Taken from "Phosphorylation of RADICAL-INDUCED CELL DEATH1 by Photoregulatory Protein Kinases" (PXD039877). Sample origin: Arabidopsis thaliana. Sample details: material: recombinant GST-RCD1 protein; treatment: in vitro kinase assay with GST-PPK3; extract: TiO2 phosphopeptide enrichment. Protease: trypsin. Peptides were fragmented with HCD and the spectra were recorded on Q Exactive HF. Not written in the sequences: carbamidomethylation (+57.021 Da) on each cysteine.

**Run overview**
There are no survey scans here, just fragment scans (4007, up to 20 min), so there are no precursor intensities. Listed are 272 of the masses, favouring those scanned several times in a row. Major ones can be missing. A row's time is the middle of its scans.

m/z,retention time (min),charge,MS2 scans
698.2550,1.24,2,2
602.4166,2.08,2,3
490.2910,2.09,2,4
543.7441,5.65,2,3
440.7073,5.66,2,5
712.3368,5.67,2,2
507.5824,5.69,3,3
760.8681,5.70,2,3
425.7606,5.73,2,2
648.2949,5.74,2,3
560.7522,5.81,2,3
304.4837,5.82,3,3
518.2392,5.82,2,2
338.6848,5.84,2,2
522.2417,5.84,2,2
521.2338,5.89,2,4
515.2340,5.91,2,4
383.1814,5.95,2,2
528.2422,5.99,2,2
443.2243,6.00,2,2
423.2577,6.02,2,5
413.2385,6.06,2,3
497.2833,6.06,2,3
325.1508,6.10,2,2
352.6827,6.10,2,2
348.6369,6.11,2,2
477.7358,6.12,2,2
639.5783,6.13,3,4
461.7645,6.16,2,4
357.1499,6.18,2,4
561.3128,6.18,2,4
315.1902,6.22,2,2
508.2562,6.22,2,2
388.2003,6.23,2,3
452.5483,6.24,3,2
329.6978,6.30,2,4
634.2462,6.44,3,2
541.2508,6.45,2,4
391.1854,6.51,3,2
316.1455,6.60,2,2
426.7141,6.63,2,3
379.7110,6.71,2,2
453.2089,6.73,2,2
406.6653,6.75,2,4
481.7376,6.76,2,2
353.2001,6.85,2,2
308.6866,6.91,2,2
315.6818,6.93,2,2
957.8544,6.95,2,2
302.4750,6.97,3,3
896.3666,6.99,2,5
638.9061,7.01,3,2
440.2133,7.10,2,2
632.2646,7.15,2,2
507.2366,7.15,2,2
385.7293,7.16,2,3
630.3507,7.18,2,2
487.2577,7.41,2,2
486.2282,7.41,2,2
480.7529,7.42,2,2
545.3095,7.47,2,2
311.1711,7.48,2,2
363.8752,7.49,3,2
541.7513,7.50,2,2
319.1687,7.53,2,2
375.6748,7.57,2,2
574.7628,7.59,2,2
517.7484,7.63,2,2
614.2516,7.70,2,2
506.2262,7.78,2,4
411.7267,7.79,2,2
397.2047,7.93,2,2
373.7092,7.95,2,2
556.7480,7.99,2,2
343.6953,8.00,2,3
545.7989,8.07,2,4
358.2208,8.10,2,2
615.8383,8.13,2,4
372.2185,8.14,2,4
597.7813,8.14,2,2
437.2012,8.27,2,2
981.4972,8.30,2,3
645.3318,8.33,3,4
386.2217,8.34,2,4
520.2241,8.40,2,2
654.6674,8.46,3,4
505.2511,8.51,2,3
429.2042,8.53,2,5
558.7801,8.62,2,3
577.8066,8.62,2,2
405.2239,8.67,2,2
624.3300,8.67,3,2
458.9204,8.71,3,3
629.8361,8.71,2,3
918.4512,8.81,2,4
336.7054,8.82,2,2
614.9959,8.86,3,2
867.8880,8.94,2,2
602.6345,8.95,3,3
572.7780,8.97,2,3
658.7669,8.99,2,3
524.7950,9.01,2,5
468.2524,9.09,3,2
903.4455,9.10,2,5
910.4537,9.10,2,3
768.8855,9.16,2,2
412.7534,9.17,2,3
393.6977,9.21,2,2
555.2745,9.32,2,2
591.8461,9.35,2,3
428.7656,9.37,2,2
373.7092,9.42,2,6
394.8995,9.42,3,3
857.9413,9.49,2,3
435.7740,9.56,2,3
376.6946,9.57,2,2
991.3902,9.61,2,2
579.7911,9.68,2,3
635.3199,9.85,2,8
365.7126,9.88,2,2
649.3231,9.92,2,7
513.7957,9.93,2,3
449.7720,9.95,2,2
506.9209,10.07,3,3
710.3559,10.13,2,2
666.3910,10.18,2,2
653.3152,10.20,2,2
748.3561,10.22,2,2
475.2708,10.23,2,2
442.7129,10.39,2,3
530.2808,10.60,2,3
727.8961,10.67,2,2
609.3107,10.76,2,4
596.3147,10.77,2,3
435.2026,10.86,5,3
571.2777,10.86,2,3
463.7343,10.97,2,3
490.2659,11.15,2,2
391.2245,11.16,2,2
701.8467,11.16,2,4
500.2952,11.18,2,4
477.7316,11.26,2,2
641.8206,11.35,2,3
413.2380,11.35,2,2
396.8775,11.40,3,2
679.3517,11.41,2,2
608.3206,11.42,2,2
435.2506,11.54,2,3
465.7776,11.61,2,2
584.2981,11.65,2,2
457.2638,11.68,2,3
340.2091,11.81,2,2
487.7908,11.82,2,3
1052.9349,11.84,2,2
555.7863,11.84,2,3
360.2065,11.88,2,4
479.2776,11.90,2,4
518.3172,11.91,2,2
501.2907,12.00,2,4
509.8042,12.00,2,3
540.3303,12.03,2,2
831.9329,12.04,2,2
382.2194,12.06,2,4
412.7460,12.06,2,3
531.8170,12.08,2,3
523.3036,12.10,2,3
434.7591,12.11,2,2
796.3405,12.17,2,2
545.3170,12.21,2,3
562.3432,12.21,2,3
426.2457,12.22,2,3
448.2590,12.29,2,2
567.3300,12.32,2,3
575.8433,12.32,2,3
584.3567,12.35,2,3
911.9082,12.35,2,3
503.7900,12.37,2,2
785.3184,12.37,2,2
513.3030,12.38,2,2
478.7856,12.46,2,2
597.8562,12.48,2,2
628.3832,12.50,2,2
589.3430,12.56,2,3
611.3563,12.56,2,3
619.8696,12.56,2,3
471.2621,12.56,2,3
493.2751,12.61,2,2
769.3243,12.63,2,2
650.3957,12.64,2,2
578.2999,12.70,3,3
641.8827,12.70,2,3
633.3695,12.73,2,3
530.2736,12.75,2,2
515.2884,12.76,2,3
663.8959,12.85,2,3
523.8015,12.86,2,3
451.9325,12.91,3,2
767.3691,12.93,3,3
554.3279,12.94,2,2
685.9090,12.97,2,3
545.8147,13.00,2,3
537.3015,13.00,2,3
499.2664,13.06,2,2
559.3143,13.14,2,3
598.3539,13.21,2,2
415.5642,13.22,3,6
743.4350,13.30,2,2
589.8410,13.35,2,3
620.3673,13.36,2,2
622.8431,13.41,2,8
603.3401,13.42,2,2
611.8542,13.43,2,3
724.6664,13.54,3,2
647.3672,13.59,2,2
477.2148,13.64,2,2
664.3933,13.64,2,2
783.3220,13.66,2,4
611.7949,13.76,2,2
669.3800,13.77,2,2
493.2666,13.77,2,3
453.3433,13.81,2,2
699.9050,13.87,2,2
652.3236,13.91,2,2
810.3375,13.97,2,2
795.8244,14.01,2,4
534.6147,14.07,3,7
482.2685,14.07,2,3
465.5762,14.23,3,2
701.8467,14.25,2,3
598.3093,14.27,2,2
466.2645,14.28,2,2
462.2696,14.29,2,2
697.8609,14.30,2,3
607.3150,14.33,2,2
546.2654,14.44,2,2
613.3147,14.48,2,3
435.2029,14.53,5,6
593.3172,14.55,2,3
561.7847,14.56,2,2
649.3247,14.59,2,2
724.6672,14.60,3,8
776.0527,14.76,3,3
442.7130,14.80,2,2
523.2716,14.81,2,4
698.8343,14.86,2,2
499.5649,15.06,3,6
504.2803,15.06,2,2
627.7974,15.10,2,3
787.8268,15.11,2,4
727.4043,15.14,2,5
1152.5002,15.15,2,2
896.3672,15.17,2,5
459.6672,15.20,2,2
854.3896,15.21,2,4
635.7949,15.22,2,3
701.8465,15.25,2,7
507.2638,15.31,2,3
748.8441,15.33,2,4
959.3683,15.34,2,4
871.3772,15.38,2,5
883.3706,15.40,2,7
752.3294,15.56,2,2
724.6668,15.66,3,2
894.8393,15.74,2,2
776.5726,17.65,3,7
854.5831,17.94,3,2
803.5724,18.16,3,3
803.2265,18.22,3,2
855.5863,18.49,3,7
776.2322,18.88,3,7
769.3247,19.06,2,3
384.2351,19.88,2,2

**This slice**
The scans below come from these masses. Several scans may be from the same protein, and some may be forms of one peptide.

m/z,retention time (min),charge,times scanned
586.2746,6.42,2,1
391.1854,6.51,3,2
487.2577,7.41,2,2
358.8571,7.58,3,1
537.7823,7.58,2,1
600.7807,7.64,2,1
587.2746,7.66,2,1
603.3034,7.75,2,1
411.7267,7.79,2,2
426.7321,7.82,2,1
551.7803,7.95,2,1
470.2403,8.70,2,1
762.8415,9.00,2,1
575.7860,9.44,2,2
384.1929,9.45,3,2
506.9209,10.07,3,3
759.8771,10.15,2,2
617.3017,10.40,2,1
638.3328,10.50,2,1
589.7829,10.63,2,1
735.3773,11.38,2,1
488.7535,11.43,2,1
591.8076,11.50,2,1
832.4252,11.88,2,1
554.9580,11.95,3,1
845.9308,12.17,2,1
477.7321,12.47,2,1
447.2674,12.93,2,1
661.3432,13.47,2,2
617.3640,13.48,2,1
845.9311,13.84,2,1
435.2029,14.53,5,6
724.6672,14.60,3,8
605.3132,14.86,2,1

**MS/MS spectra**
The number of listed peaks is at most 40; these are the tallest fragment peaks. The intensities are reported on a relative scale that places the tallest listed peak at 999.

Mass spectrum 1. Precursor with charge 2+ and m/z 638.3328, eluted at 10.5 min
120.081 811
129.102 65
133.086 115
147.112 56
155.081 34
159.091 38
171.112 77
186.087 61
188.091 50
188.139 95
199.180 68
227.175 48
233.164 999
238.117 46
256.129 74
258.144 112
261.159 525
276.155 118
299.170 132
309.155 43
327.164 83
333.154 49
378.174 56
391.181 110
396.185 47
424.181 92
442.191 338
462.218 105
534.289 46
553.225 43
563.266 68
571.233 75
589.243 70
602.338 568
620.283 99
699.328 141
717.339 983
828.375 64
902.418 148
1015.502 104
Matches:
1. FLLGQPGTADEK, 99%
Peak identities:
y1: 147.112
y2: 276.155
y3: 391.181
y4: 462.218
y5: 563.266
y6: 620.283
y7: 717.339
y9: 902.418
y10: 1015.502
b2: 261.159
y1-H2O: 129.102
y2-H2O: 258.144
y7-H2O: 699.328
y8-NH3: 828.375
a2: 233.164
internal PG: 155.081
internal LG: 171.112
internal GQ: 186.087
internal LL-CO: 199.180
internal LL: 227.175
internal PGT-H2O: 238.117
internal PGT: 256.129
internal LGQ: 299.170
internal PGTA: 327.164
internal PGTAD: 442.191
internal PGTADE: 571.233
F immonium: 120.081

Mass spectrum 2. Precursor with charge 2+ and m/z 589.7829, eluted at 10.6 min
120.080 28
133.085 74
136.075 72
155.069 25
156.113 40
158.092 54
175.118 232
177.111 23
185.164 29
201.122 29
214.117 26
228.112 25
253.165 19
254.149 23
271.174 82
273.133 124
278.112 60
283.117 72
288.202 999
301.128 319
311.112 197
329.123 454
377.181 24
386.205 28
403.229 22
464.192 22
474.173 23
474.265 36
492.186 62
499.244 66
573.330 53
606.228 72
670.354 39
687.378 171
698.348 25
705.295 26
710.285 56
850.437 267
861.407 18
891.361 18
Matches:
1. [Formyl]-YHYNVADIR, 45%
2. [Formyl]-YHYNVADLR, 45%
I/L variants: identical fragment masses.
Peak identities (first sequence):
y1: 175.118
y2: 288.202
y3: 403.229
y4: 474.265
y5: 573.330
y6: 687.378
y7: 850.437
b2: 329.123
b3: 492.186
b4: 606.228
b5: 705.295
b7: 891.361
y1-NH3: 158.092
y2-NH3: 271.174
y3-NH3: 386.205
y6-NH3: 670.354
b2-H2O: 311.112
b3-H2O: 474.173
a2: 301.128
a3: 464.192
internal NV: 214.117
internal YN: 278.112
internal YNV: 377.181
Y immonium: 136.075

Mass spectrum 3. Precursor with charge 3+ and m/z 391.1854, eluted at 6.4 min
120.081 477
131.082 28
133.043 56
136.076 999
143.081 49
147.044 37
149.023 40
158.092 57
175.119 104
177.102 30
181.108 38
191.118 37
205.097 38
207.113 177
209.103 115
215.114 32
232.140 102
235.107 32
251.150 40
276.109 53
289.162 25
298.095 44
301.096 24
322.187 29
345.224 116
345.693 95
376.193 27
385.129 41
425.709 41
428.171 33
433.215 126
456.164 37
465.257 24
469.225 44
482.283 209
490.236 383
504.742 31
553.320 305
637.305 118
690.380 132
Matches:
1. YASCHAHLGR, 99%
Peak identities:
y1: 175.119
y2: 232.140
y3: 345.224
y4: 482.283
y5: 553.320
y6: 690.380
y6^2+: 345.693
y7^2+: 425.709
y8^2+: 469.225
y9^2+: 504.742
b2: 235.107
y1-NH3: 158.092
y2-NH3: 215.114
y4-NH3: 465.257
a2: 207.113
internal HA-CO: 181.108
internal HA: 209.103
internal HL: 251.150
internal CH: 298.095
internal AHL: 322.187
internal SCH: 385.129
internal ASCH: 456.164
C(cam) immonium: 133.043
Y immonium: 136.076

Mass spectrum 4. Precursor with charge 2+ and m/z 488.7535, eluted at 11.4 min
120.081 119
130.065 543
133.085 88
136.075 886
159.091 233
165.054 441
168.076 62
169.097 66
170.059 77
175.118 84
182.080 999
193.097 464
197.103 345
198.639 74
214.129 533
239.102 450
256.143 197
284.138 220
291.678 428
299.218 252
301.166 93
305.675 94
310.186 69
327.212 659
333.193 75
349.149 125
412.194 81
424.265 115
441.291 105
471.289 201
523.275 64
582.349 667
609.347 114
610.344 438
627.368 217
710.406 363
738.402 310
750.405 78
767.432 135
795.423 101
Matches:
1. GRLPWQGY, 99%
Peak identities:
y1: 182.080
y2: 239.102
b2: 214.129
b3: 327.212
b4: 424.265
b5: 610.344
b5^2+: 305.675
b6: 738.402
b7: 795.423
y3-H2O: 349.149
b2-NH3: 197.103
b3-NH3: 310.186
a3: 299.218
a5: 582.349
a6: 710.406
a7: 767.432
internal PW-CO: 256.143
internal PW: 284.138
internal PWQ: 412.194
Y immonium: 136.075
W immonium: 159.091

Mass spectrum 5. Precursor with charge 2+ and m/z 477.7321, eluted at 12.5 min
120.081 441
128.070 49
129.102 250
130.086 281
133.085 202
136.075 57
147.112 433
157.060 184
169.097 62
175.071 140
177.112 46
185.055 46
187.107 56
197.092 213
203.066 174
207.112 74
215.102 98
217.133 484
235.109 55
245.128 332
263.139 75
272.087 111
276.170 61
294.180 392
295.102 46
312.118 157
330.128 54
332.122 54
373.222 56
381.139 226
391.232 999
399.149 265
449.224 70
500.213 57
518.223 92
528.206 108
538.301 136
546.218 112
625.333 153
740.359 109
Matches:
1. [Formyl]-VSDSFPFK, 90%
Peak identities:
y1: 147.112
y2: 294.180
y3: 391.232
y4: 538.301
y5: 625.333
y6: 740.359
b1: 128.070
b2: 215.102
b3: 330.128
y1-H2O: 129.102
y1-NH3: 130.086
y2-H2O: 276.170
y3-H2O: 373.222
b2-H2O: 197.092
b3-H2O: 312.118
b4-H2O: 399.149
b5-H2O: 546.218
a2: 187.107
internal SD-CO: 175.071
internal SD-H2O: 185.055
internal SD: 203.066
internal SF-CO: 207.112
internal FP-CO: 217.133
internal SF: 235.109
internal FP: 245.128
F immonium: 120.081

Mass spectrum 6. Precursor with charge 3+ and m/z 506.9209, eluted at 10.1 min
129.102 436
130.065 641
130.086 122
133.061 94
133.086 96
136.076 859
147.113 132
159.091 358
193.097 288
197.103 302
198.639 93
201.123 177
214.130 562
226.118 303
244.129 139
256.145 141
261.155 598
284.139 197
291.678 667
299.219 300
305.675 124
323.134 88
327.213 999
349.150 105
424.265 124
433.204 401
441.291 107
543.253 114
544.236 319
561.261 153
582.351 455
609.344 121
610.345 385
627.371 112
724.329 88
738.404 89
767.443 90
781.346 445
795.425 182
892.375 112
Relative to scan 4, this peptide measures about 542.25 Da heavier. The peaks in common include that scan's b2, b3, b4, b5, b5^2+, b6 and b7. Moved by the same mass: scan 4's y1 to 724.329 (y6 here), y2 to 781.346 (y7 here).
Matches:
1. GRLPWQGYQGDNK, 99%
Peak identities:
y1: 147.113
y2: 261.155
y4: 433.204
y5: 561.261
y6: 724.329
y7: 781.346
b2: 214.130
b3: 327.213
b4: 424.265
b5: 610.345
b5^2+: 305.675
b6: 738.404
b7: 795.425
y1-H2O: 129.102
y1-NH3: 130.086
y2-NH3: 244.129
y5-H2O: 543.253
y5-NH3: 544.236
y8-NH3: 892.375
b2-NH3: 197.103
a3: 299.219
a5: 582.351
internal PW-CO: 256.145
internal PW: 284.139
internal QGY: 349.150
Y immonium: 136.076
W immonium: 159.091

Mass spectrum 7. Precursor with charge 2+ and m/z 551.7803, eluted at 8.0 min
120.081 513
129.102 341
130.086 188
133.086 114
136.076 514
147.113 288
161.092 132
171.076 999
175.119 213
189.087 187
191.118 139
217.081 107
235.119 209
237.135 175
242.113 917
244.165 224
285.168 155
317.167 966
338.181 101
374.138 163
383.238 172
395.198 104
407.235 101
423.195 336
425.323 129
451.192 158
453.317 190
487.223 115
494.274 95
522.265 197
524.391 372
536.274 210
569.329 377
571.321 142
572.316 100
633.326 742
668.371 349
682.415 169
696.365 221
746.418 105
Matches:
1. TSAFPST[Formyl]HVK, 20%
2. TSAFPS[Formyl]THVK, 20%
Too few site-determining ions to place the modification firmly.
Peak identities (first sequence):
y1: 147.113
y3: 383.238
y6: 696.365
b2: 189.087
y1-H2O: 129.102
y1-NH3: 130.086
y4-H2O: 494.274
b2-H2O: 171.076
b3-H2O: 242.113
a2: 161.092
internal PST[Formyl]H: 451.192
F immonium: 120.081

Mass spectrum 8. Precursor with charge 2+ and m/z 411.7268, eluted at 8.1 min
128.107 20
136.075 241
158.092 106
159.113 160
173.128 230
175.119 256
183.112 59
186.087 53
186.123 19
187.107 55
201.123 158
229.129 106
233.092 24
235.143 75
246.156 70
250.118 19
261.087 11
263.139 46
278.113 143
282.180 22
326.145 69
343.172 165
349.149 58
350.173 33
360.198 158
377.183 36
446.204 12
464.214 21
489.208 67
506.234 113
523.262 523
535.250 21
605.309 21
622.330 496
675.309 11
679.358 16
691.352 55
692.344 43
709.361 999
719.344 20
Matches:
1. ISVYNAR, 99%
Peak identities:
y1: 175.119
y2: 246.156
y3: 360.198
y4: 523.262
y5: 622.330
y6: 709.361
b2: 201.123
y1-NH3: 158.092
y2-NH3: 229.129
y3-NH3: 343.172
y4-NH3: 506.234
y5-NH3: 605.309
y6-H2O: 691.352
b2-H2O: 183.112
b3-H2O: 282.180
a2: 173.128
internal SV-CO: 159.113
internal NA: 186.087
internal SV: 187.107
internal VY-CO: 235.143
internal YN-CO: 250.118
internal VY: 263.139
internal YN: 278.113
internal YNA: 349.149
internal SVY: 350.173
internal VYN: 377.183
internal SVYN: 464.214
Y immonium: 136.075

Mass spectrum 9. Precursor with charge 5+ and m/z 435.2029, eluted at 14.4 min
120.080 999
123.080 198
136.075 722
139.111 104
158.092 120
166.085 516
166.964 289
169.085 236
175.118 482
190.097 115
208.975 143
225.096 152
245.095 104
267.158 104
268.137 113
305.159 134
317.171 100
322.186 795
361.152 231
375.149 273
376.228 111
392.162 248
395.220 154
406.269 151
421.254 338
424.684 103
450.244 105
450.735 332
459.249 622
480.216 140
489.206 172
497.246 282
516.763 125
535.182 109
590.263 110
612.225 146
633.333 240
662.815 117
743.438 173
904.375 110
Matches:
1. DSHSGQHVEYDQRPDVFR, 99%
Peak identities:
y1: 175.118
y2: 322.186
y3: 421.254
y5: 633.333
y5^2+: 317.171
y6^2+: 395.220
y7^2+: 459.249
y8^2+: 516.763
y10^2+: 662.815
b7^2+: 375.149
b8^2+: 424.684
b9^2+: 489.206
y1-NH3: 158.092
y2-NH3: 305.159
y7-H2O^2+: 450.244
y7-NH3^2+: 450.735
internal SH: 225.096
internal DQRP: 497.246
F immonium: 120.080
Y immonium: 136.075

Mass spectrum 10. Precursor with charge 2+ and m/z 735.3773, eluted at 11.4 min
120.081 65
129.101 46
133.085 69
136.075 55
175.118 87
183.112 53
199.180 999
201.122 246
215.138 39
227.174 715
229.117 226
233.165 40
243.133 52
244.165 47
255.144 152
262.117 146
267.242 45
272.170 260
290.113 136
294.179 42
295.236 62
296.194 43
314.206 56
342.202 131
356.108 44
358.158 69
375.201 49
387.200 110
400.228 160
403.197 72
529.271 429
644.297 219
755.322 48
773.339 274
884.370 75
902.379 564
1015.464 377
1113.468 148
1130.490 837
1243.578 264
Matches:
1. LLIN[Deamidated]LEEDEQPR, 99%
Peak identities:
y1: 175.118
y2: 272.170
y3: 400.228
y4: 529.271
y5: 644.297
y6: 773.339
y7: 902.379
y8: 1015.464
y9: 1130.490
y10: 1243.578
b2: 227.174
y2-NH3: 255.144
y6-H2O: 755.322
y7-H2O: 884.370
y9-NH3: 1113.468
a2: 199.180
internal IN[Deamidated]-CO: 201.122
internal LE-CO: 215.138
internal IN[Deamidated]: 229.117
internal LE: 243.133
internal LIN[Deamidated]: 342.202
internal N[Deamidated]LE: 358.158

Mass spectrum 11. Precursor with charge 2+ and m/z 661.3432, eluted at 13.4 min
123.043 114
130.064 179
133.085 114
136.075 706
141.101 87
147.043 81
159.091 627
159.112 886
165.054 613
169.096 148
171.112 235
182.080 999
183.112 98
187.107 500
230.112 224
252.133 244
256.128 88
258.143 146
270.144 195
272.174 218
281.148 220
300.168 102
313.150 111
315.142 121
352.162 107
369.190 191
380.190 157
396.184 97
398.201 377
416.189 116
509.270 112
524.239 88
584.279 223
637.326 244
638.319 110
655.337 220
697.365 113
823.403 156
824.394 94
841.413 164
Matches:
1. IGSPATQWISVY, 99%
Peak identities:
y1: 182.080
y2: 281.148
b2: 171.112
b3: 258.143
b7: 655.337
b8: 841.413
b6-H2O: 509.270
b7-H2O: 637.326
b8-H2O: 823.403
b8-NH3: 824.394
internal PA-CO: 141.101
internal SV-CO: 159.112
internal PA: 169.096
internal SV: 187.107
internal TQ: 230.112
internal PAT-H2O: 252.133
internal SPA: 256.128
internal PAT: 270.144
internal WI-CO: 272.174
internal WI: 300.168
internal GSPA: 313.150
internal QW: 315.142
internal PATQ: 398.201
internal TQW: 416.189
internal PATQW: 584.279
internal PATQWI: 697.365
Y immonium: 136.075
W immonium: 159.091

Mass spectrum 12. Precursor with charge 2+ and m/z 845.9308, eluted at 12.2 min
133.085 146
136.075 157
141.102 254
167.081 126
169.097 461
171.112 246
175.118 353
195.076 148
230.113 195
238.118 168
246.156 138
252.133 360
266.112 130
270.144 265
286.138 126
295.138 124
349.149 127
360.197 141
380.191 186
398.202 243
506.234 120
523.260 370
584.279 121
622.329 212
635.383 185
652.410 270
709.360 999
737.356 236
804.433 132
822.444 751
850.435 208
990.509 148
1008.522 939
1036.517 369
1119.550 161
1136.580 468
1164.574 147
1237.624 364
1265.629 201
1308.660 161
Matches: unassigned

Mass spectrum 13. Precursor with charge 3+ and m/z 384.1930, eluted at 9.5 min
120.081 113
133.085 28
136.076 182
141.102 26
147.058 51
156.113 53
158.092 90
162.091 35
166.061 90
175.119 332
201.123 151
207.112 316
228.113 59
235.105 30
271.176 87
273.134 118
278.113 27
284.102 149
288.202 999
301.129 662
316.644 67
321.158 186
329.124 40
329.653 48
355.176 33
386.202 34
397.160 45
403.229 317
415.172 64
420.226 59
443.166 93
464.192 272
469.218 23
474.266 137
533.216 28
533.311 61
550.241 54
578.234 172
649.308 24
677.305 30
Matches:
1. YHYNVADIR, 50%
2. YHYNVADLR, 50%
I/L variants: identical fragment masses.
Peak identities (first sequence):
y1: 175.119
y2: 288.202
y3: 403.229
y4: 474.266
b2: 301.129
b3: 464.192
b4: 578.234
b5: 677.305
y1-NH3: 158.092
y2-NH3: 271.176
y3-NH3: 386.202
a2: 273.134
a4: 550.241
a5: 649.308
internal YN: 278.113
internal HYN: 415.172
Y immonium: 136.076

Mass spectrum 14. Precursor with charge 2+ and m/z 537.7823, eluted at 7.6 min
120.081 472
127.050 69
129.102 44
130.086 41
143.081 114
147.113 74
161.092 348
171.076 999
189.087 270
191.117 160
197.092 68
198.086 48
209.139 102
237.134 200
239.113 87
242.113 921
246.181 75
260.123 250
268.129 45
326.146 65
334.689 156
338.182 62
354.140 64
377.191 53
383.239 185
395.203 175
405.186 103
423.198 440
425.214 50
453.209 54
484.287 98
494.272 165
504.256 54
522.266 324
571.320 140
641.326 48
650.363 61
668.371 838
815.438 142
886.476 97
Matches:
1. TSAFPSTHVK, 99%
Peak identities:
y1: 147.113
y2: 246.181
y3: 383.239
y4: 484.287
y5: 571.320
y6: 668.371
y6^2+: 334.689
y7: 815.438
y8: 886.476
b2: 189.087
b3: 260.123
y1-H2O: 129.102
y1-NH3: 130.086
y6-H2O: 650.363
b2-H2O: 171.076
b3-H2O: 242.113
a2: 161.092
internal HV-CO: 209.139
internal HV: 237.134
internal TH: 239.113
internal STH: 326.146
internal THV: 338.182
internal PSTH: 423.198
internal STHV: 425.214
internal PSTHV: 522.266
F immonium: 120.081

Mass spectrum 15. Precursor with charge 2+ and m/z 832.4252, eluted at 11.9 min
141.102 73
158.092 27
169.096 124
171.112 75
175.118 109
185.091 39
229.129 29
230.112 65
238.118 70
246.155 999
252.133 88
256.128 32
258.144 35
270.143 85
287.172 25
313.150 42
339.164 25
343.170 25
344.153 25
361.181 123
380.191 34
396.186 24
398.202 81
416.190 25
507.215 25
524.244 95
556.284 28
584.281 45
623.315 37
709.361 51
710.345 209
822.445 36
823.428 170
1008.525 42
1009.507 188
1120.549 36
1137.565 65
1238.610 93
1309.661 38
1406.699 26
Compared with scan 11, the neutral mass is about 342.16 Da heavier. The peaks in common include scan 11's b2 and b3. Moved by the same mass: scan 11's y1 to 524.244 (y4 here), y2 to 623.315 (y5 here).
Matches:
1. IGSPATQWISVYN[Deamidated]AR, 99%
Peak identities:
y1: 175.118
y2: 246.155
y3: 361.181
y4: 524.244
y5: 623.315
y6: 710.345
y7: 823.428
y8: 1009.507
y9: 1137.565
y10: 1238.610
y12: 1406.699
b2: 171.112
b3: 258.144
y1-NH3: 158.092
y2-NH3: 229.129
y3-H2O: 343.170
y3-NH3: 344.153
y4-NH3: 507.215
internal PA-CO: 141.102
internal PA: 169.096
internal SP: 185.091
internal TQ: 230.112
internal SPA-H2O: 238.118
internal PAT-H2O: 252.133
internal SPA: 256.128
internal PAT: 270.143
internal GSPA: 313.150
internal PATQ: 398.202
internal TQW: 416.190
internal PATQW: 584.281

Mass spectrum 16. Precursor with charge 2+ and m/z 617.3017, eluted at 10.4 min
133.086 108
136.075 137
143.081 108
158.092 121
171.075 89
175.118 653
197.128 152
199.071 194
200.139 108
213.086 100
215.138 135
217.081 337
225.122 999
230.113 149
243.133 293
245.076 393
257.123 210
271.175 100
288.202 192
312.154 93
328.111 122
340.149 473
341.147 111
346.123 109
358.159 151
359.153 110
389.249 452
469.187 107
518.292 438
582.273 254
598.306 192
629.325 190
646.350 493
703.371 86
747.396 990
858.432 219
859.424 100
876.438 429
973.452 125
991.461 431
Matches:
1. [Formyl]-LTDETQETLR, 45%
2. [Formyl]-ITDETQETLR, 45%
I/L variants: identical fragment masses.
Peak identities (first sequence):
y1: 175.118
y2: 288.202
y3: 389.249
y4: 518.292
y5: 646.350
y6: 747.396
y7: 876.438
y8: 991.461
b2: 243.133
b3: 358.159
y1-NH3: 158.092
y2-NH3: 271.175
y5-NH3: 629.325
y7-H2O: 858.432
y8-H2O: 973.452
b2-H2O: 225.122
b3-H2O: 340.149
b4-H2O: 469.187
a2: 215.138
internal TD-H2O: 199.071
internal TD: 217.081
internal TQ: 230.113
internal DE: 245.076
internal TDE-H2O: 328.111
internal ETQ-H2O: 341.147
internal TDE: 346.123
internal ETQ: 359.153

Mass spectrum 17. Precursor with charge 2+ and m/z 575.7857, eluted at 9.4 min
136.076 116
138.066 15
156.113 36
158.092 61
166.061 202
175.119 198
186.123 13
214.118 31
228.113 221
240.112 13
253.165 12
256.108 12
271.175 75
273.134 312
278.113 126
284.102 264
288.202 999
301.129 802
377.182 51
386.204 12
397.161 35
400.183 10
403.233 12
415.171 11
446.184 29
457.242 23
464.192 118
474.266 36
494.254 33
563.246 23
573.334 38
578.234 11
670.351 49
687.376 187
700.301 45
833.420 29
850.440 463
Matches:
1. YHYNVADIR, 50%
2. YHYNVADLR, 50%
I/L variants: identical fragment masses.
Peak identities (first sequence):
y1: 175.119
y2: 288.202
y3: 403.233
y4: 474.266
y5: 573.334
y6: 687.376
y7: 850.440
y8^2+: 494.254
b2: 301.129
b3: 464.192
b4: 578.234
y1-NH3: 158.092
y2-NH3: 271.175
y3-NH3: 386.204
y4-NH3: 457.242
y6-NH3: 670.351
y7-NH3: 833.420
b3-H2O: 446.184
a2: 273.134
internal NV-CO: 186.123
internal NV: 214.118
internal YN: 278.113
internal YNV: 377.182
internal NVAD: 400.183
internal HYN: 415.171
Y immonium: 136.076

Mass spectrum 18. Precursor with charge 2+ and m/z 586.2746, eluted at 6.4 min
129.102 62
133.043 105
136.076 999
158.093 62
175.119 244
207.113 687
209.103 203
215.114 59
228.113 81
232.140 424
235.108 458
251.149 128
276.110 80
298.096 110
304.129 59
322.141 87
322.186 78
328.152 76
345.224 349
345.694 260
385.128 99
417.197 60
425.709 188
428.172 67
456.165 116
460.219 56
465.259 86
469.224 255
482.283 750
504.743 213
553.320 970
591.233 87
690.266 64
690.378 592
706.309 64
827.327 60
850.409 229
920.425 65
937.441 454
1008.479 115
The same neutral mass as scan 3, at another charge and at about the same time. The peaks in common include scan 3's y3, y4, y5, y6, y6^2+, y7^2+, y8^2+ and y9^2+.
Matches:
1. YASCHAHLGR, 99%
Peak identities:
y1: 175.119
y2: 232.140
y3: 345.224
y4: 482.283
y5: 553.320
y6: 690.378
y6^2+: 345.694
y7: 850.409
y7^2+: 425.709
y8: 937.441
y8^2+: 469.224
y9: 1008.479
y9^2+: 504.743
b2: 235.108
b3: 322.141
b6: 690.266
b7: 827.327
y1-NH3: 158.093
y2-NH3: 215.114
y4-NH3: 465.259
y7-NH3^2+: 417.197
y8-H2O^2+: 460.219
b3-H2O: 304.129
a2: 207.113
internal HA: 209.103
internal HL: 251.149
internal CH: 298.096
internal AHL: 322.186
internal SCH: 385.128
internal ASCH: 456.165
C(cam) immonium: 133.043
Y immonium: 136.076

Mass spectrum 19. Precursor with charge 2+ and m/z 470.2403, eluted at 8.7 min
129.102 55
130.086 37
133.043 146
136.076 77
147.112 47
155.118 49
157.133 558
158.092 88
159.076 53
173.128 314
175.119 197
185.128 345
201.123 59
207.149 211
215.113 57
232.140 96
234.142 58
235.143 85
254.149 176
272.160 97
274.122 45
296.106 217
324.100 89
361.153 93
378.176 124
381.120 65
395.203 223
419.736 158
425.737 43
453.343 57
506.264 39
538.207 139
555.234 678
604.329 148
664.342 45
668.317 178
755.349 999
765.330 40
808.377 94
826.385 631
Matches:
1. IASICYGR, 99%
Peak identities:
y1: 175.119
y2: 232.140
y3: 395.203
y4: 555.234
y5: 668.317
y6: 755.349
y6^2+: 378.176
y7: 826.385
b2: 185.128
b3: 272.160
y1-NH3: 158.092
y2-NH3: 215.113
y4-NH3: 538.207
y7-H2O: 808.377
b3-H2O: 254.149
a2: 157.133
internal AS: 159.076
internal SI-CO: 173.128
internal SI: 201.123
internal IC: 274.122
internal CY-CO: 296.106
internal CY: 324.100
internal SIC: 361.153
internal CYG: 381.120
C(cam) immonium: 133.043
Y immonium: 136.076

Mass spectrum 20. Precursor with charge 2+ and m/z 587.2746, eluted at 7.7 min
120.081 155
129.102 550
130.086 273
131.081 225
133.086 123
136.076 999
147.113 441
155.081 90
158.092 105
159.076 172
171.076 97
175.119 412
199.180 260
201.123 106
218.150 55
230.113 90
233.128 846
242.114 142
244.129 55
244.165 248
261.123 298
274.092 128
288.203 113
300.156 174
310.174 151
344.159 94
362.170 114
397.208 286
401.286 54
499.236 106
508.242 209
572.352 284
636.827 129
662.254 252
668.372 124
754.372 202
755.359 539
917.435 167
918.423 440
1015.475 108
Matches:
1. GTPYTQQ[Deamidated]SYK, 50%
2. GTPYTQ[Deamidated]QSYK, 45%
Too few site-determining ions to place the modification firmly.
Peak identities (first sequence):
y1: 147.113
y2: 310.174
y3: 397.208
y6: 755.359
y7: 918.423
y8: 1015.475
y8^2+: 508.242
b2: 159.076
y1-H2O: 129.102
y1-NH3: 130.086
y8-H2O^2+: 499.236
a2: 131.081
internal TQ: 230.113
internal PY-CO: 233.128
internal PY: 261.123
internal TPY-H2O: 344.159
internal TPY: 362.170
Y immonium: 136.076

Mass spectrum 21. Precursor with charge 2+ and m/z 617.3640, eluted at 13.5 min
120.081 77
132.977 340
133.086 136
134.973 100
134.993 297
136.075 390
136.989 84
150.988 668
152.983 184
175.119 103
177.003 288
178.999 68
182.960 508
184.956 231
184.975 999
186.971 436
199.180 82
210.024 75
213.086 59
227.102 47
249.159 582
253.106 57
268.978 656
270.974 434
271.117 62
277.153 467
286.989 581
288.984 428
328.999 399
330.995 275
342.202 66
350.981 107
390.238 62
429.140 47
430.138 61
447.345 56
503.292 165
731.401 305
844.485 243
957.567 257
Matches:
1. LYLIDLGLASR, 99%
Peak identities:
y1: 175.119
y5: 503.292
y7: 731.401
y8: 844.485
y9: 957.567
b2: 277.153
b3: 390.238
a2: 249.159
internal LID: 342.202
Y immonium: 136.075

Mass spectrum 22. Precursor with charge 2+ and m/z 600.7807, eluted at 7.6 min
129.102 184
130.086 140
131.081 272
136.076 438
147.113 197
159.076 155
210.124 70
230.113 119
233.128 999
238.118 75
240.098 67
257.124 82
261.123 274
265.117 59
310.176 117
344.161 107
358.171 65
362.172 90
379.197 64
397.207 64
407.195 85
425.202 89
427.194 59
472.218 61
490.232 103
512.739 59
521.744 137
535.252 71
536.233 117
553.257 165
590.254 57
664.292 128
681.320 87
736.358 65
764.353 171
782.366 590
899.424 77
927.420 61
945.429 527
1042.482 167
Matches:
1. GTPYTQQS[Formyl]YK, 85%
Peak identities:
y1: 147.113
y2: 310.176
y3: 425.202
y4: 553.257
y5: 681.320
y6: 782.366
y7: 945.429
y8: 1042.482
y8^2+: 521.744
b2: 159.076
y1-H2O: 129.102
y1-NH3: 130.086
y3-H2O: 407.195
y4-H2O: 535.252
y4-NH3: 536.233
y5-NH3: 664.292
y6-H2O: 764.353
y7-H2O: 927.420
y8-H2O^2+: 512.739
b3-H2O: 238.118
a2: 131.081
internal TQ: 230.113
internal PY-CO: 233.128
internal QQ: 257.124
internal PY: 261.123
internal YT: 265.117
internal TPY-H2O: 344.161
internal TQQ: 358.171
internal TPY: 362.172
internal PYTQ: 490.232
Y immonium: 136.076

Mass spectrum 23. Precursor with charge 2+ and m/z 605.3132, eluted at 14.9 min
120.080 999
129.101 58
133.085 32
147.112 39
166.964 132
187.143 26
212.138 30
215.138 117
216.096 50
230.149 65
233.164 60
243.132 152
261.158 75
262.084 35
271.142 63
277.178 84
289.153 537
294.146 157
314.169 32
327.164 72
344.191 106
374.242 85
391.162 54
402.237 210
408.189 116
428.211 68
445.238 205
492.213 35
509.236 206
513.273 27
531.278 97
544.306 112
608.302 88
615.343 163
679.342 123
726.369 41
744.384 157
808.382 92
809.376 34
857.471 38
Matches:
1. [Formyl]-LFLEAVTNM[Oxidation]K, 85%
Peak identities:
y1: 147.112
y2: 294.146
y3: 408.189
y4: 509.236
y5: 608.302
y6: 679.342
y7: 808.382
b2: 289.153
b3: 402.237
b4: 531.278
y1-H2O: 129.101
y2-CH4SO: 230.149
y3-CH4SO: 344.191
y3-NH3: 391.162
y4-CH4SO: 445.238
y4-NH3: 492.213
y5-CH4SO: 544.306
y6-CH4SO: 615.343
y7-CH4SO: 744.384
y8-CH4SO: 857.471
b2-H2O: 271.142
b4-H2O: 513.273
a2: 261.158
a3: 374.242
internal LE-CO: 215.138
internal TN: 216.096
internal LE: 243.132
internal NM[Oxidation]: 262.084
internal LEA: 314.169
F immonium: 120.080

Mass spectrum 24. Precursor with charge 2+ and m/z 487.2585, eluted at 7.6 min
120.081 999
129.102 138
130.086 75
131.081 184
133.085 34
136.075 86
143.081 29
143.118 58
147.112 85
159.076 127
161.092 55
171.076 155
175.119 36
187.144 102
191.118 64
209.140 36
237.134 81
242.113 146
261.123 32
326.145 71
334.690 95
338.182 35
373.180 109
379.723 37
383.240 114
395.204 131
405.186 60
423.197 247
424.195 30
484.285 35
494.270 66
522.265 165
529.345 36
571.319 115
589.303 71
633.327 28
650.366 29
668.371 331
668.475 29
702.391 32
Against scan 14, this peptide measures about 101.05 Da lighter. Recurring here: that scan's y1, y3, y4, y5, y6 and y6^2+. Shifted by that mass: that scan's b3 to 159.076 (b2 here).
Matches:
1. SAFPSTHVK, 99%
Peak identities:
y1: 147.112
y3: 383.240
y4: 484.285
y5: 571.319
y6: 668.371
y6^2+: 334.690
b2: 159.076
y1-H2O: 129.102
y1-NH3: 130.086
y6-H2O: 650.366
a2: 131.081
internal HV-CO: 209.140
internal HV: 237.134
internal STH: 326.145
internal THV: 338.182
internal PSTH: 423.197
internal PSTHV: 522.265
F immonium: 120.081

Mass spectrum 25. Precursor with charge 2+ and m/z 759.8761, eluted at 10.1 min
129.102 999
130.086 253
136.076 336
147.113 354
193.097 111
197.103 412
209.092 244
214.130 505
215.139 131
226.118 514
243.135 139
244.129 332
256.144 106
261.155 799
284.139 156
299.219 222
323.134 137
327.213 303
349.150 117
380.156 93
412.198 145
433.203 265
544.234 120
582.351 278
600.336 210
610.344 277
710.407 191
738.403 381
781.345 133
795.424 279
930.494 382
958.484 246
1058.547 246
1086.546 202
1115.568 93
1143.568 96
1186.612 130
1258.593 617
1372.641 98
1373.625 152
The same neutral mass as scan 6, in a different charge state and at about the same time. Shared peaks include that scan's b3, b5, b6, b7, y1, y2, y4 and y7.
Matches:
1. GRLPWQGYQGDNK, 99%
Peak identities:
y1: 147.113
y2: 261.155
y4: 433.203
y7: 781.345
b2: 214.130
b3: 327.213
b5: 610.344
b6: 738.403
b7: 795.424
b8: 958.484
b9: 1086.546
b10: 1143.568
b11: 1258.593
b12: 1372.641
y1-H2O: 129.102
y1-NH3: 130.086
y2-NH3: 244.129
y5-NH3: 544.234
b2-NH3: 197.103
a3: 299.219
a5: 582.351
a6: 710.407
a8: 930.494
a9: 1058.547
a10: 1115.568
internal PW-CO: 256.144
internal PW: 284.139
internal QGY: 349.150
internal PWQ: 412.198
Y immonium: 136.076

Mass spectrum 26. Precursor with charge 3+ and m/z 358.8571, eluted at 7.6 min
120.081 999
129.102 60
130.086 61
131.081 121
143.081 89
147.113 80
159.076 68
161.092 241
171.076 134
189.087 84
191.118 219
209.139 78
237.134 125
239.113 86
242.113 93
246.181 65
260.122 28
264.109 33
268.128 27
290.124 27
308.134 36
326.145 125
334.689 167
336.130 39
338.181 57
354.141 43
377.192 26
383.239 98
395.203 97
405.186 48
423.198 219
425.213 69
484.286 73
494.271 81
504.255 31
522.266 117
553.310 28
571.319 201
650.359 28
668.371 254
The same neutral mass as scan 14, in a different charge state and at about the same time. The peaks in common include scan 14's b3, y1, y2, y3, y4, y5, y6 and y6^2+.
Matches:
1. TSAFPSTHVK, 99%
Peak identities:
y1: 147.113
y2: 246.181
y3: 383.239
y4: 484.286
y5: 571.319
y6: 668.371
y6^2+: 334.689
b2: 189.087
b3: 260.122
y1-H2O: 129.102
y1-NH3: 130.086
y5-H2O: 553.310
y6-H2O: 650.359
b2-H2O: 171.076
b3-H2O: 242.113
a2: 161.092
internal SA-CO: 131.081
internal SA: 159.076
internal HV-CO: 209.139
internal HV: 237.134
internal TH: 239.113
internal STH-H2O: 308.134
internal STH: 326.145
internal THV: 338.181
internal PSTH: 423.198
internal STHV: 425.213
internal PSTHV: 522.266
F immonium: 120.081

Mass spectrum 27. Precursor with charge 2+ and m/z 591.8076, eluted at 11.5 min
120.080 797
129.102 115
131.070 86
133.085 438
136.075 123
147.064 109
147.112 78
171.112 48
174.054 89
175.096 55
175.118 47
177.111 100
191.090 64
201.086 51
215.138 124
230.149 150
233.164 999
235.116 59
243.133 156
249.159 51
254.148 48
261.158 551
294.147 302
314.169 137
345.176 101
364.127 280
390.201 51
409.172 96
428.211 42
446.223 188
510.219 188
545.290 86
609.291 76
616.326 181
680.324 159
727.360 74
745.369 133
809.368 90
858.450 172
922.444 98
Matches:
1. LFLEAVTN[Deamidated]M[Oxidation]K, 99%
Peak identities:
y1: 147.112
y2: 294.147
y3: 409.172
y4: 510.219
y5: 609.291
y6: 680.324
y7: 809.368
y8: 922.444
b2: 261.158
y1-H2O: 129.102
y2-CH4SO: 230.149
y3-CH4SO: 345.176
y4-CH4SO: 446.223
y5-CH4SO: 545.290
y6-CH4SO: 616.326
y7-CH4SO: 745.369
y8-CH4SO: 858.450
a2: 233.164
internal AV: 171.112
internal EA: 201.086
internal LE-CO: 215.138
internal LE: 243.133
internal LEA: 314.169
internal FLE: 390.201
F immonium: 120.080

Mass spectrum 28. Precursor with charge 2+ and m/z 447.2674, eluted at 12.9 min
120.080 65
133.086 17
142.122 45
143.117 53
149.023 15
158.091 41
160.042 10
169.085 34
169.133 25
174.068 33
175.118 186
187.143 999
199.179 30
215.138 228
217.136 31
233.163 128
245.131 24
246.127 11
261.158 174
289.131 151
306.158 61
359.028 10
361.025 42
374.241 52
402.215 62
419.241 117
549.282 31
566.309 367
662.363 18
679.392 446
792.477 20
Matches:
1. TLIFLMR, 99%
Peak identities:
y1: 175.118
y2: 306.158
y3: 419.241
y4: 566.309
y5: 679.392
y6: 792.477
b2: 215.138
y1-NH3: 158.091
y2-NH3: 289.131
y3-NH3: 402.215
y4-NH3: 549.282
y5-NH3: 662.363
a2: 187.143
internal LM-CO: 217.136
internal IF-CO: 233.163
internal LM: 245.131
internal IF: 261.158
internal LIF: 374.241
F immonium: 120.080

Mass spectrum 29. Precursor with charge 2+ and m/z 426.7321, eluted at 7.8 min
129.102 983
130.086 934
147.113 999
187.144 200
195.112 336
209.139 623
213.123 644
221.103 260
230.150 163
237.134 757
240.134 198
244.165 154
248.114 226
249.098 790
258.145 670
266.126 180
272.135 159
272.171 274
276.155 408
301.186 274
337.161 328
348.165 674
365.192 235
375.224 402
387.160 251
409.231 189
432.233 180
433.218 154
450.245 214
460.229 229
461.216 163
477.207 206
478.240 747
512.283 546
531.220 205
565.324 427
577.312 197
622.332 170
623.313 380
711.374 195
Matches:
1. [Formyl]-LAQHVEK, 90%
Peak identities:
y1: 147.113
y2: 276.155
y3: 375.224
y4: 512.283
y6: 711.374
b2: 213.123
b4: 478.240
b5: 577.312
y1-H2O: 129.102
y1-NH3: 130.086
y2-H2O: 258.145
y5-H2O: 622.332
y5-NH3: 623.313
b2-H2O: 195.112
b4-H2O: 460.229
b4-NH3: 461.216
a4: 450.245
internal HV-CO: 209.139
internal HV: 237.134
internal QH: 266.126
internal AQH: 337.161
internal QHV: 365.192

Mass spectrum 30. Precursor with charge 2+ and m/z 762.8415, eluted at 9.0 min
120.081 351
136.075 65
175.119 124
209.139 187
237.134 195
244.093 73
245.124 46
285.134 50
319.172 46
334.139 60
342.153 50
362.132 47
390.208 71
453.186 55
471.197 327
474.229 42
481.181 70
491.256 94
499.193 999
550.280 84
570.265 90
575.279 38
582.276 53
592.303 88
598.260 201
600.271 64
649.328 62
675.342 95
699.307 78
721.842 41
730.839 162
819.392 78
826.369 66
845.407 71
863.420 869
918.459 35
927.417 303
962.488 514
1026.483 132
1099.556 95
Matches:
1. [Formyl]-EGFHVTSM[Oxidation]TTAGSR, 85%
Peak identities:
y1: 175.119
y3: 319.172
y4: 390.208
y5: 491.256
y6: 592.303
y8: 826.369
y9: 927.417
y10: 1026.483
y11^2+: 582.276
b3: 362.132
b4: 499.193
b5: 598.260
b6: 699.307
y2-NH3: 245.124
y5-NH3: 474.229
y6-NH3: 575.279
y7-CH4SO: 675.342
y9-CH4SO: 863.420
y10-CH4SO: 962.488
y11-CH4SO^2+: 550.280
b4-H2O: 481.181
a3: 334.139
a4: 471.197
a5: 570.265
precursor-CH4SO^2+: 730.839
internal HV-CO: 209.139
internal HV: 237.134
internal FH: 285.134
internal GFH: 342.153
F immonium: 120.081

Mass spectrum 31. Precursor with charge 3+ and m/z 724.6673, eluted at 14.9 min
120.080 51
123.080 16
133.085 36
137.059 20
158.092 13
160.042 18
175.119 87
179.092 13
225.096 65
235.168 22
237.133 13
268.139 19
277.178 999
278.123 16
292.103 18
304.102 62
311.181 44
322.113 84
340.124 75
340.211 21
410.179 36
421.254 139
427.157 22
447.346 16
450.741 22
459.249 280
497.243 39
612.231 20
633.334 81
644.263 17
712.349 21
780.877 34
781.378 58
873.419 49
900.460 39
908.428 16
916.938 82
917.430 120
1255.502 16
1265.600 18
Same neutral mass as scan 9, in a different charge state and at about the same time. Shared peaks include that scan's y1, y3, y5 and y7^2+.
Matches:
1. DSHSGQHVEYDQRPDVFR, 90%
Peak identities:
y1: 175.119
y3: 421.254
y5: 633.334
y7^2+: 459.249
y11^2+: 712.349
y12^2+: 780.877
y14^2+: 873.419
y15^2+: 916.938
b3: 340.124
b4: 427.157
b6: 612.231
b11: 1255.502
y1-NH3: 158.092
y7-NH3: 900.460
y7-NH3^2+: 450.741
y15-NH3^2+: 908.428
b3-H2O: 322.113
internal SH: 225.096
internal HV: 237.133
internal HSGQ: 410.179
internal DQRP: 497.243
F immonium: 120.080
y12^2+ isotope: 781.378

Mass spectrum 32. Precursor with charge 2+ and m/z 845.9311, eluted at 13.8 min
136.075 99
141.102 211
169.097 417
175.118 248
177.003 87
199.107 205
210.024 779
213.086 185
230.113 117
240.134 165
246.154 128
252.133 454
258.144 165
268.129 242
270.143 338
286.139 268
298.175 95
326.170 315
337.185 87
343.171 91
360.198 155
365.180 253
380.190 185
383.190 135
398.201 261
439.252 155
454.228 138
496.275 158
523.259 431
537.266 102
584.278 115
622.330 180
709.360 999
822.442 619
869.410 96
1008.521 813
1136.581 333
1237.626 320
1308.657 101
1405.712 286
Relative to scan 8, this peptide measures about 868.41 Da heavier. Recurring here: that scan's y1, y2, y3, y4, y5 and y6.
Matches:
1. [Formyl]-IGSPATQWISVYNAR, 90%
Peak identities:
y1: 175.118
y2: 246.154
y3: 360.198
y4: 523.259
y5: 622.330
y6: 709.360
y7: 822.442
y8: 1008.521
y9: 1136.581
y10: 1237.626
y11: 1308.657
y12: 1405.712
b2: 199.107
b3: 286.139
b4: 383.190
b5: 454.228
b8: 869.410
y3-NH3: 343.171
b3-H2O: 268.129
b4-H2O: 365.180
b6-H2O: 537.266
a3: 258.144
internal PA-CO: 141.102
internal PA: 169.097
internal TQ: 230.113
internal PAT-H2O: 252.133
internal PAT: 270.143
internal PATQ: 398.201
internal PATQW: 584.278
Y immonium: 136.075

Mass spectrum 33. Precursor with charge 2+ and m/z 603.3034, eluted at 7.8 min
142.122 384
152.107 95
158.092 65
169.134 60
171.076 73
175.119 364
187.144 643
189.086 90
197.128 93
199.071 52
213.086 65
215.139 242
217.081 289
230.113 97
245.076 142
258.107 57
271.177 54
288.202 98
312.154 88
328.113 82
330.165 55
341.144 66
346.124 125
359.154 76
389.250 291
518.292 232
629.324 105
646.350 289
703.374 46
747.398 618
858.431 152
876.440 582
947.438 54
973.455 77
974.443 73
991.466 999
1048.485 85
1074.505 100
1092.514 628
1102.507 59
Matches:
1. ITDETQETLR, 80%
2. LTDETQETLR, 15%
I/L variants: identical fragment masses.
Peak identities (first sequence):
y1: 175.119
y2: 288.202
y3: 389.250
y4: 518.292
y5: 646.350
y6: 747.398
y7: 876.440
y8: 991.466
y9: 1092.514
b2: 215.139
b3: 330.165
y1-NH3: 158.092
y2-NH3: 271.177
y5-NH3: 629.324
y7-H2O: 858.431
y8-H2O: 973.455
y8-NH3: 974.443
y9-H2O: 1074.505
b2-H2O: 197.128
b3-H2O: 312.154
a2: 187.144
internal TD-CO: 189.086
internal TD-H2O: 199.071
internal TD: 217.081
internal TQ: 230.113
internal DE: 245.076
internal QE: 258.107
internal TDE-H2O: 328.113
internal ETQ-H2O: 341.144
internal TDE: 346.124
internal ETQ: 359.154

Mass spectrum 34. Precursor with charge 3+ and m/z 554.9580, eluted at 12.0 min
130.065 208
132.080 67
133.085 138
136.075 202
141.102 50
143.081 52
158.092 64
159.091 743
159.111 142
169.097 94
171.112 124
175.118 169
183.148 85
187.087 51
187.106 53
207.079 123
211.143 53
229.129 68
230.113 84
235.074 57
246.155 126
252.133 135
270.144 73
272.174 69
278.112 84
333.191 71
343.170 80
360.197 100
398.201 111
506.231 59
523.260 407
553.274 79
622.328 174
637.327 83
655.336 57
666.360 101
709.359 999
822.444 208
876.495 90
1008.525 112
Relative to scan 15, this peptide measures about 0.98 Da lighter. Shared peaks include that scan's b2, y1 and y2. Shifted by that mass: that scan's y3 to 360.197, y4 to 523.260, y5 to 622.328, y6 to 709.359, y7 to 822.444.
Matches:
1. IGSPATQWISVYNAR, 99%
Peak identities:
y1: 175.118
y2: 246.155
y3: 360.197
y4: 523.260
y5: 622.328
y6: 709.359
y7: 822.444
y8: 1008.525
b2: 171.112
b7: 655.336
y1-NH3: 158.092
y2-NH3: 229.129
y3-NH3: 343.170
y4-NH3: 506.231
b7-H2O: 637.327
internal PA-CO: 141.102
internal SV-CO: 159.111
internal PA: 169.097
internal SV: 187.106
internal TQ: 230.113
internal PAT-H2O: 252.133
internal PAT: 270.144
internal YN: 278.112
internal PATQ: 398.201
Y immonium: 136.075
W immonium: 159.091

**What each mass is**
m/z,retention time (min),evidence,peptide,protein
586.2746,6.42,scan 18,YASCHAHLGR,non-specific serine/threonine protein kinase (A0A384KXE3)
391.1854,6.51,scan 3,YASCHAHLGR,non-specific serine/threonine protein kinase (A0A384KXE3)
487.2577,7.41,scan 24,SAFPSTHVK,non-specific serine/threonine protein kinase (A0A384KXE3)
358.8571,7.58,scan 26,TSAFPSTHVK,non-specific serine/threonine protein kinase (A0A384KXE3)
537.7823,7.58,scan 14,TSAFPSTHVK,non-specific serine/threonine protein kinase (A0A384KXE3)
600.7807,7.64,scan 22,GTPYTQQS[Formyl]YK,non-specific serine/threonine protein kinase (A0A384KXE3)
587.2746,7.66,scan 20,GTPYTQQ[Deamidated]SYK (site uncertain),non-specific serine/threonine protein kinase (A0A384KXE3)
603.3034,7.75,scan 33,ITDETQETLR (I or L uncertain),non-specific serine/threonine protein kinase (A0A384KXE3)
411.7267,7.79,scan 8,ISVYNAR,non-specific serine/threonine protein kinase (A0A384KXE3)
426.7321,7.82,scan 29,[Formyl]-LAQHVEK,non-specific serine/threonine protein kinase (A0A384KXE3)
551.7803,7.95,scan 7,TSAFPST[Formyl]HVK (only a guess),"non-specific serine/threonine protein kinase (A0A384KXE3), if the peptide is right"
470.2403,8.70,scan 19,IASICYGR,non-specific serine/threonine protein kinase (A0A384KXE3)
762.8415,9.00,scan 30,[Formyl]-EGFHVTSM[Oxidation]TTAGSR,non-specific serine/threonine protein kinase (A0A384KXE3)
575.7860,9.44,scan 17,YHYNVADIR (I or L uncertain),non-specific serine/threonine protein kinase (A0A384KXE3)
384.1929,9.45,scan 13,YHYNVADIR (I or L uncertain),non-specific serine/threonine protein kinase (A0A384KXE3)
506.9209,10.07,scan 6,GRLPWQGYQGDNK,non-specific serine/threonine protein kinase (A0A384KXE3)
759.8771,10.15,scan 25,GRLPWQGYQGDNK,non-specific serine/threonine protein kinase (A0A384KXE3)
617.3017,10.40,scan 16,[Formyl]-LTDETQETLR (I or L uncertain),non-specific serine/threonine protein kinase (A0A384KXE3)
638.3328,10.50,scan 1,FLLGQPGTADEK,non-specific serine/threonine protein kinase (A0A384KXE3)
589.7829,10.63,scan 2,[Formyl]-YHYNVADIR (I or L uncertain),non-specific serine/threonine protein kinase (A0A384KXE3)
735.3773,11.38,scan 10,LLIN[Deamidated]LEEDEQPR,non-specific serine/threonine protein kinase (A0A384KXE3)
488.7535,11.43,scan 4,GRLPWQGY,non-specific serine/threonine protein kinase (A0A384KXE3)
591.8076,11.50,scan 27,LFLEAVTN[Deamidated]M[Oxidation]K,non-specific serine/threonine protein kinase (A0A384KXE3)
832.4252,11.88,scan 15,IGSPATQWISVYN[Deamidated]AR,non-specific serine/threonine protein kinase (A0A384KXE3)
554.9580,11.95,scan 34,IGSPATQWISVYNAR,non-specific serine/threonine protein kinase (A0A384KXE3)
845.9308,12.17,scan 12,unassigned,-
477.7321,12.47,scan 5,[Formyl]-VSDSFPFK,non-specific serine/threonine protein kinase (A0A384KXE3)
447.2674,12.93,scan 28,TLIFLMR,non-specific serine/threonine protein kinase (A0A384KXE3)
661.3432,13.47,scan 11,IGSPATQWISVY,non-specific serine/threonine protein kinase (A0A384KXE3)
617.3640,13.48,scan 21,LYLIDLGLASR,non-specific serine/threonine protein kinase (A0A384KXE3)
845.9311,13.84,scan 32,[Formyl]-IGSPATQWISVYNAR,non-specific serine/threonine protein kinase (A0A384KXE3)
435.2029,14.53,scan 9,DSHSGQHVEYDQRPDVFR,non-specific serine/threonine protein kinase (A0A384KXE3)
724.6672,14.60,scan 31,DSHSGQHVEYDQRPDVFR,non-specific serine/threonine protein kinase (A0A384KXE3)
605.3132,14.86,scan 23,[Formyl]-LFLEAVTNM[Oxidation]K,non-specific serine/threonine protein kinase (A0A384KXE3)

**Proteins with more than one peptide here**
- Scans 1, 2, 3, 4, 5, 6, 8, 9, 10, 11, 13, 14, 15, 16, 17, 18, 19, 20, 21, 22, 23, 24, 25, 26, 27, 28, 29, 30, 31, 32, 33 and 34: 22 peptides of non-specific serine/threonine protein kinase (AXX17_At3g03350, A0A384KXE3). These scans cover residues 275-286, 288-298, 301-318, 323-332, 346-365, 391-400, 442-453, 458-472, 479-494, 567-584, 592-605, 663-682 and 691-698 of its 701 residues. Scan 7 may belong here too.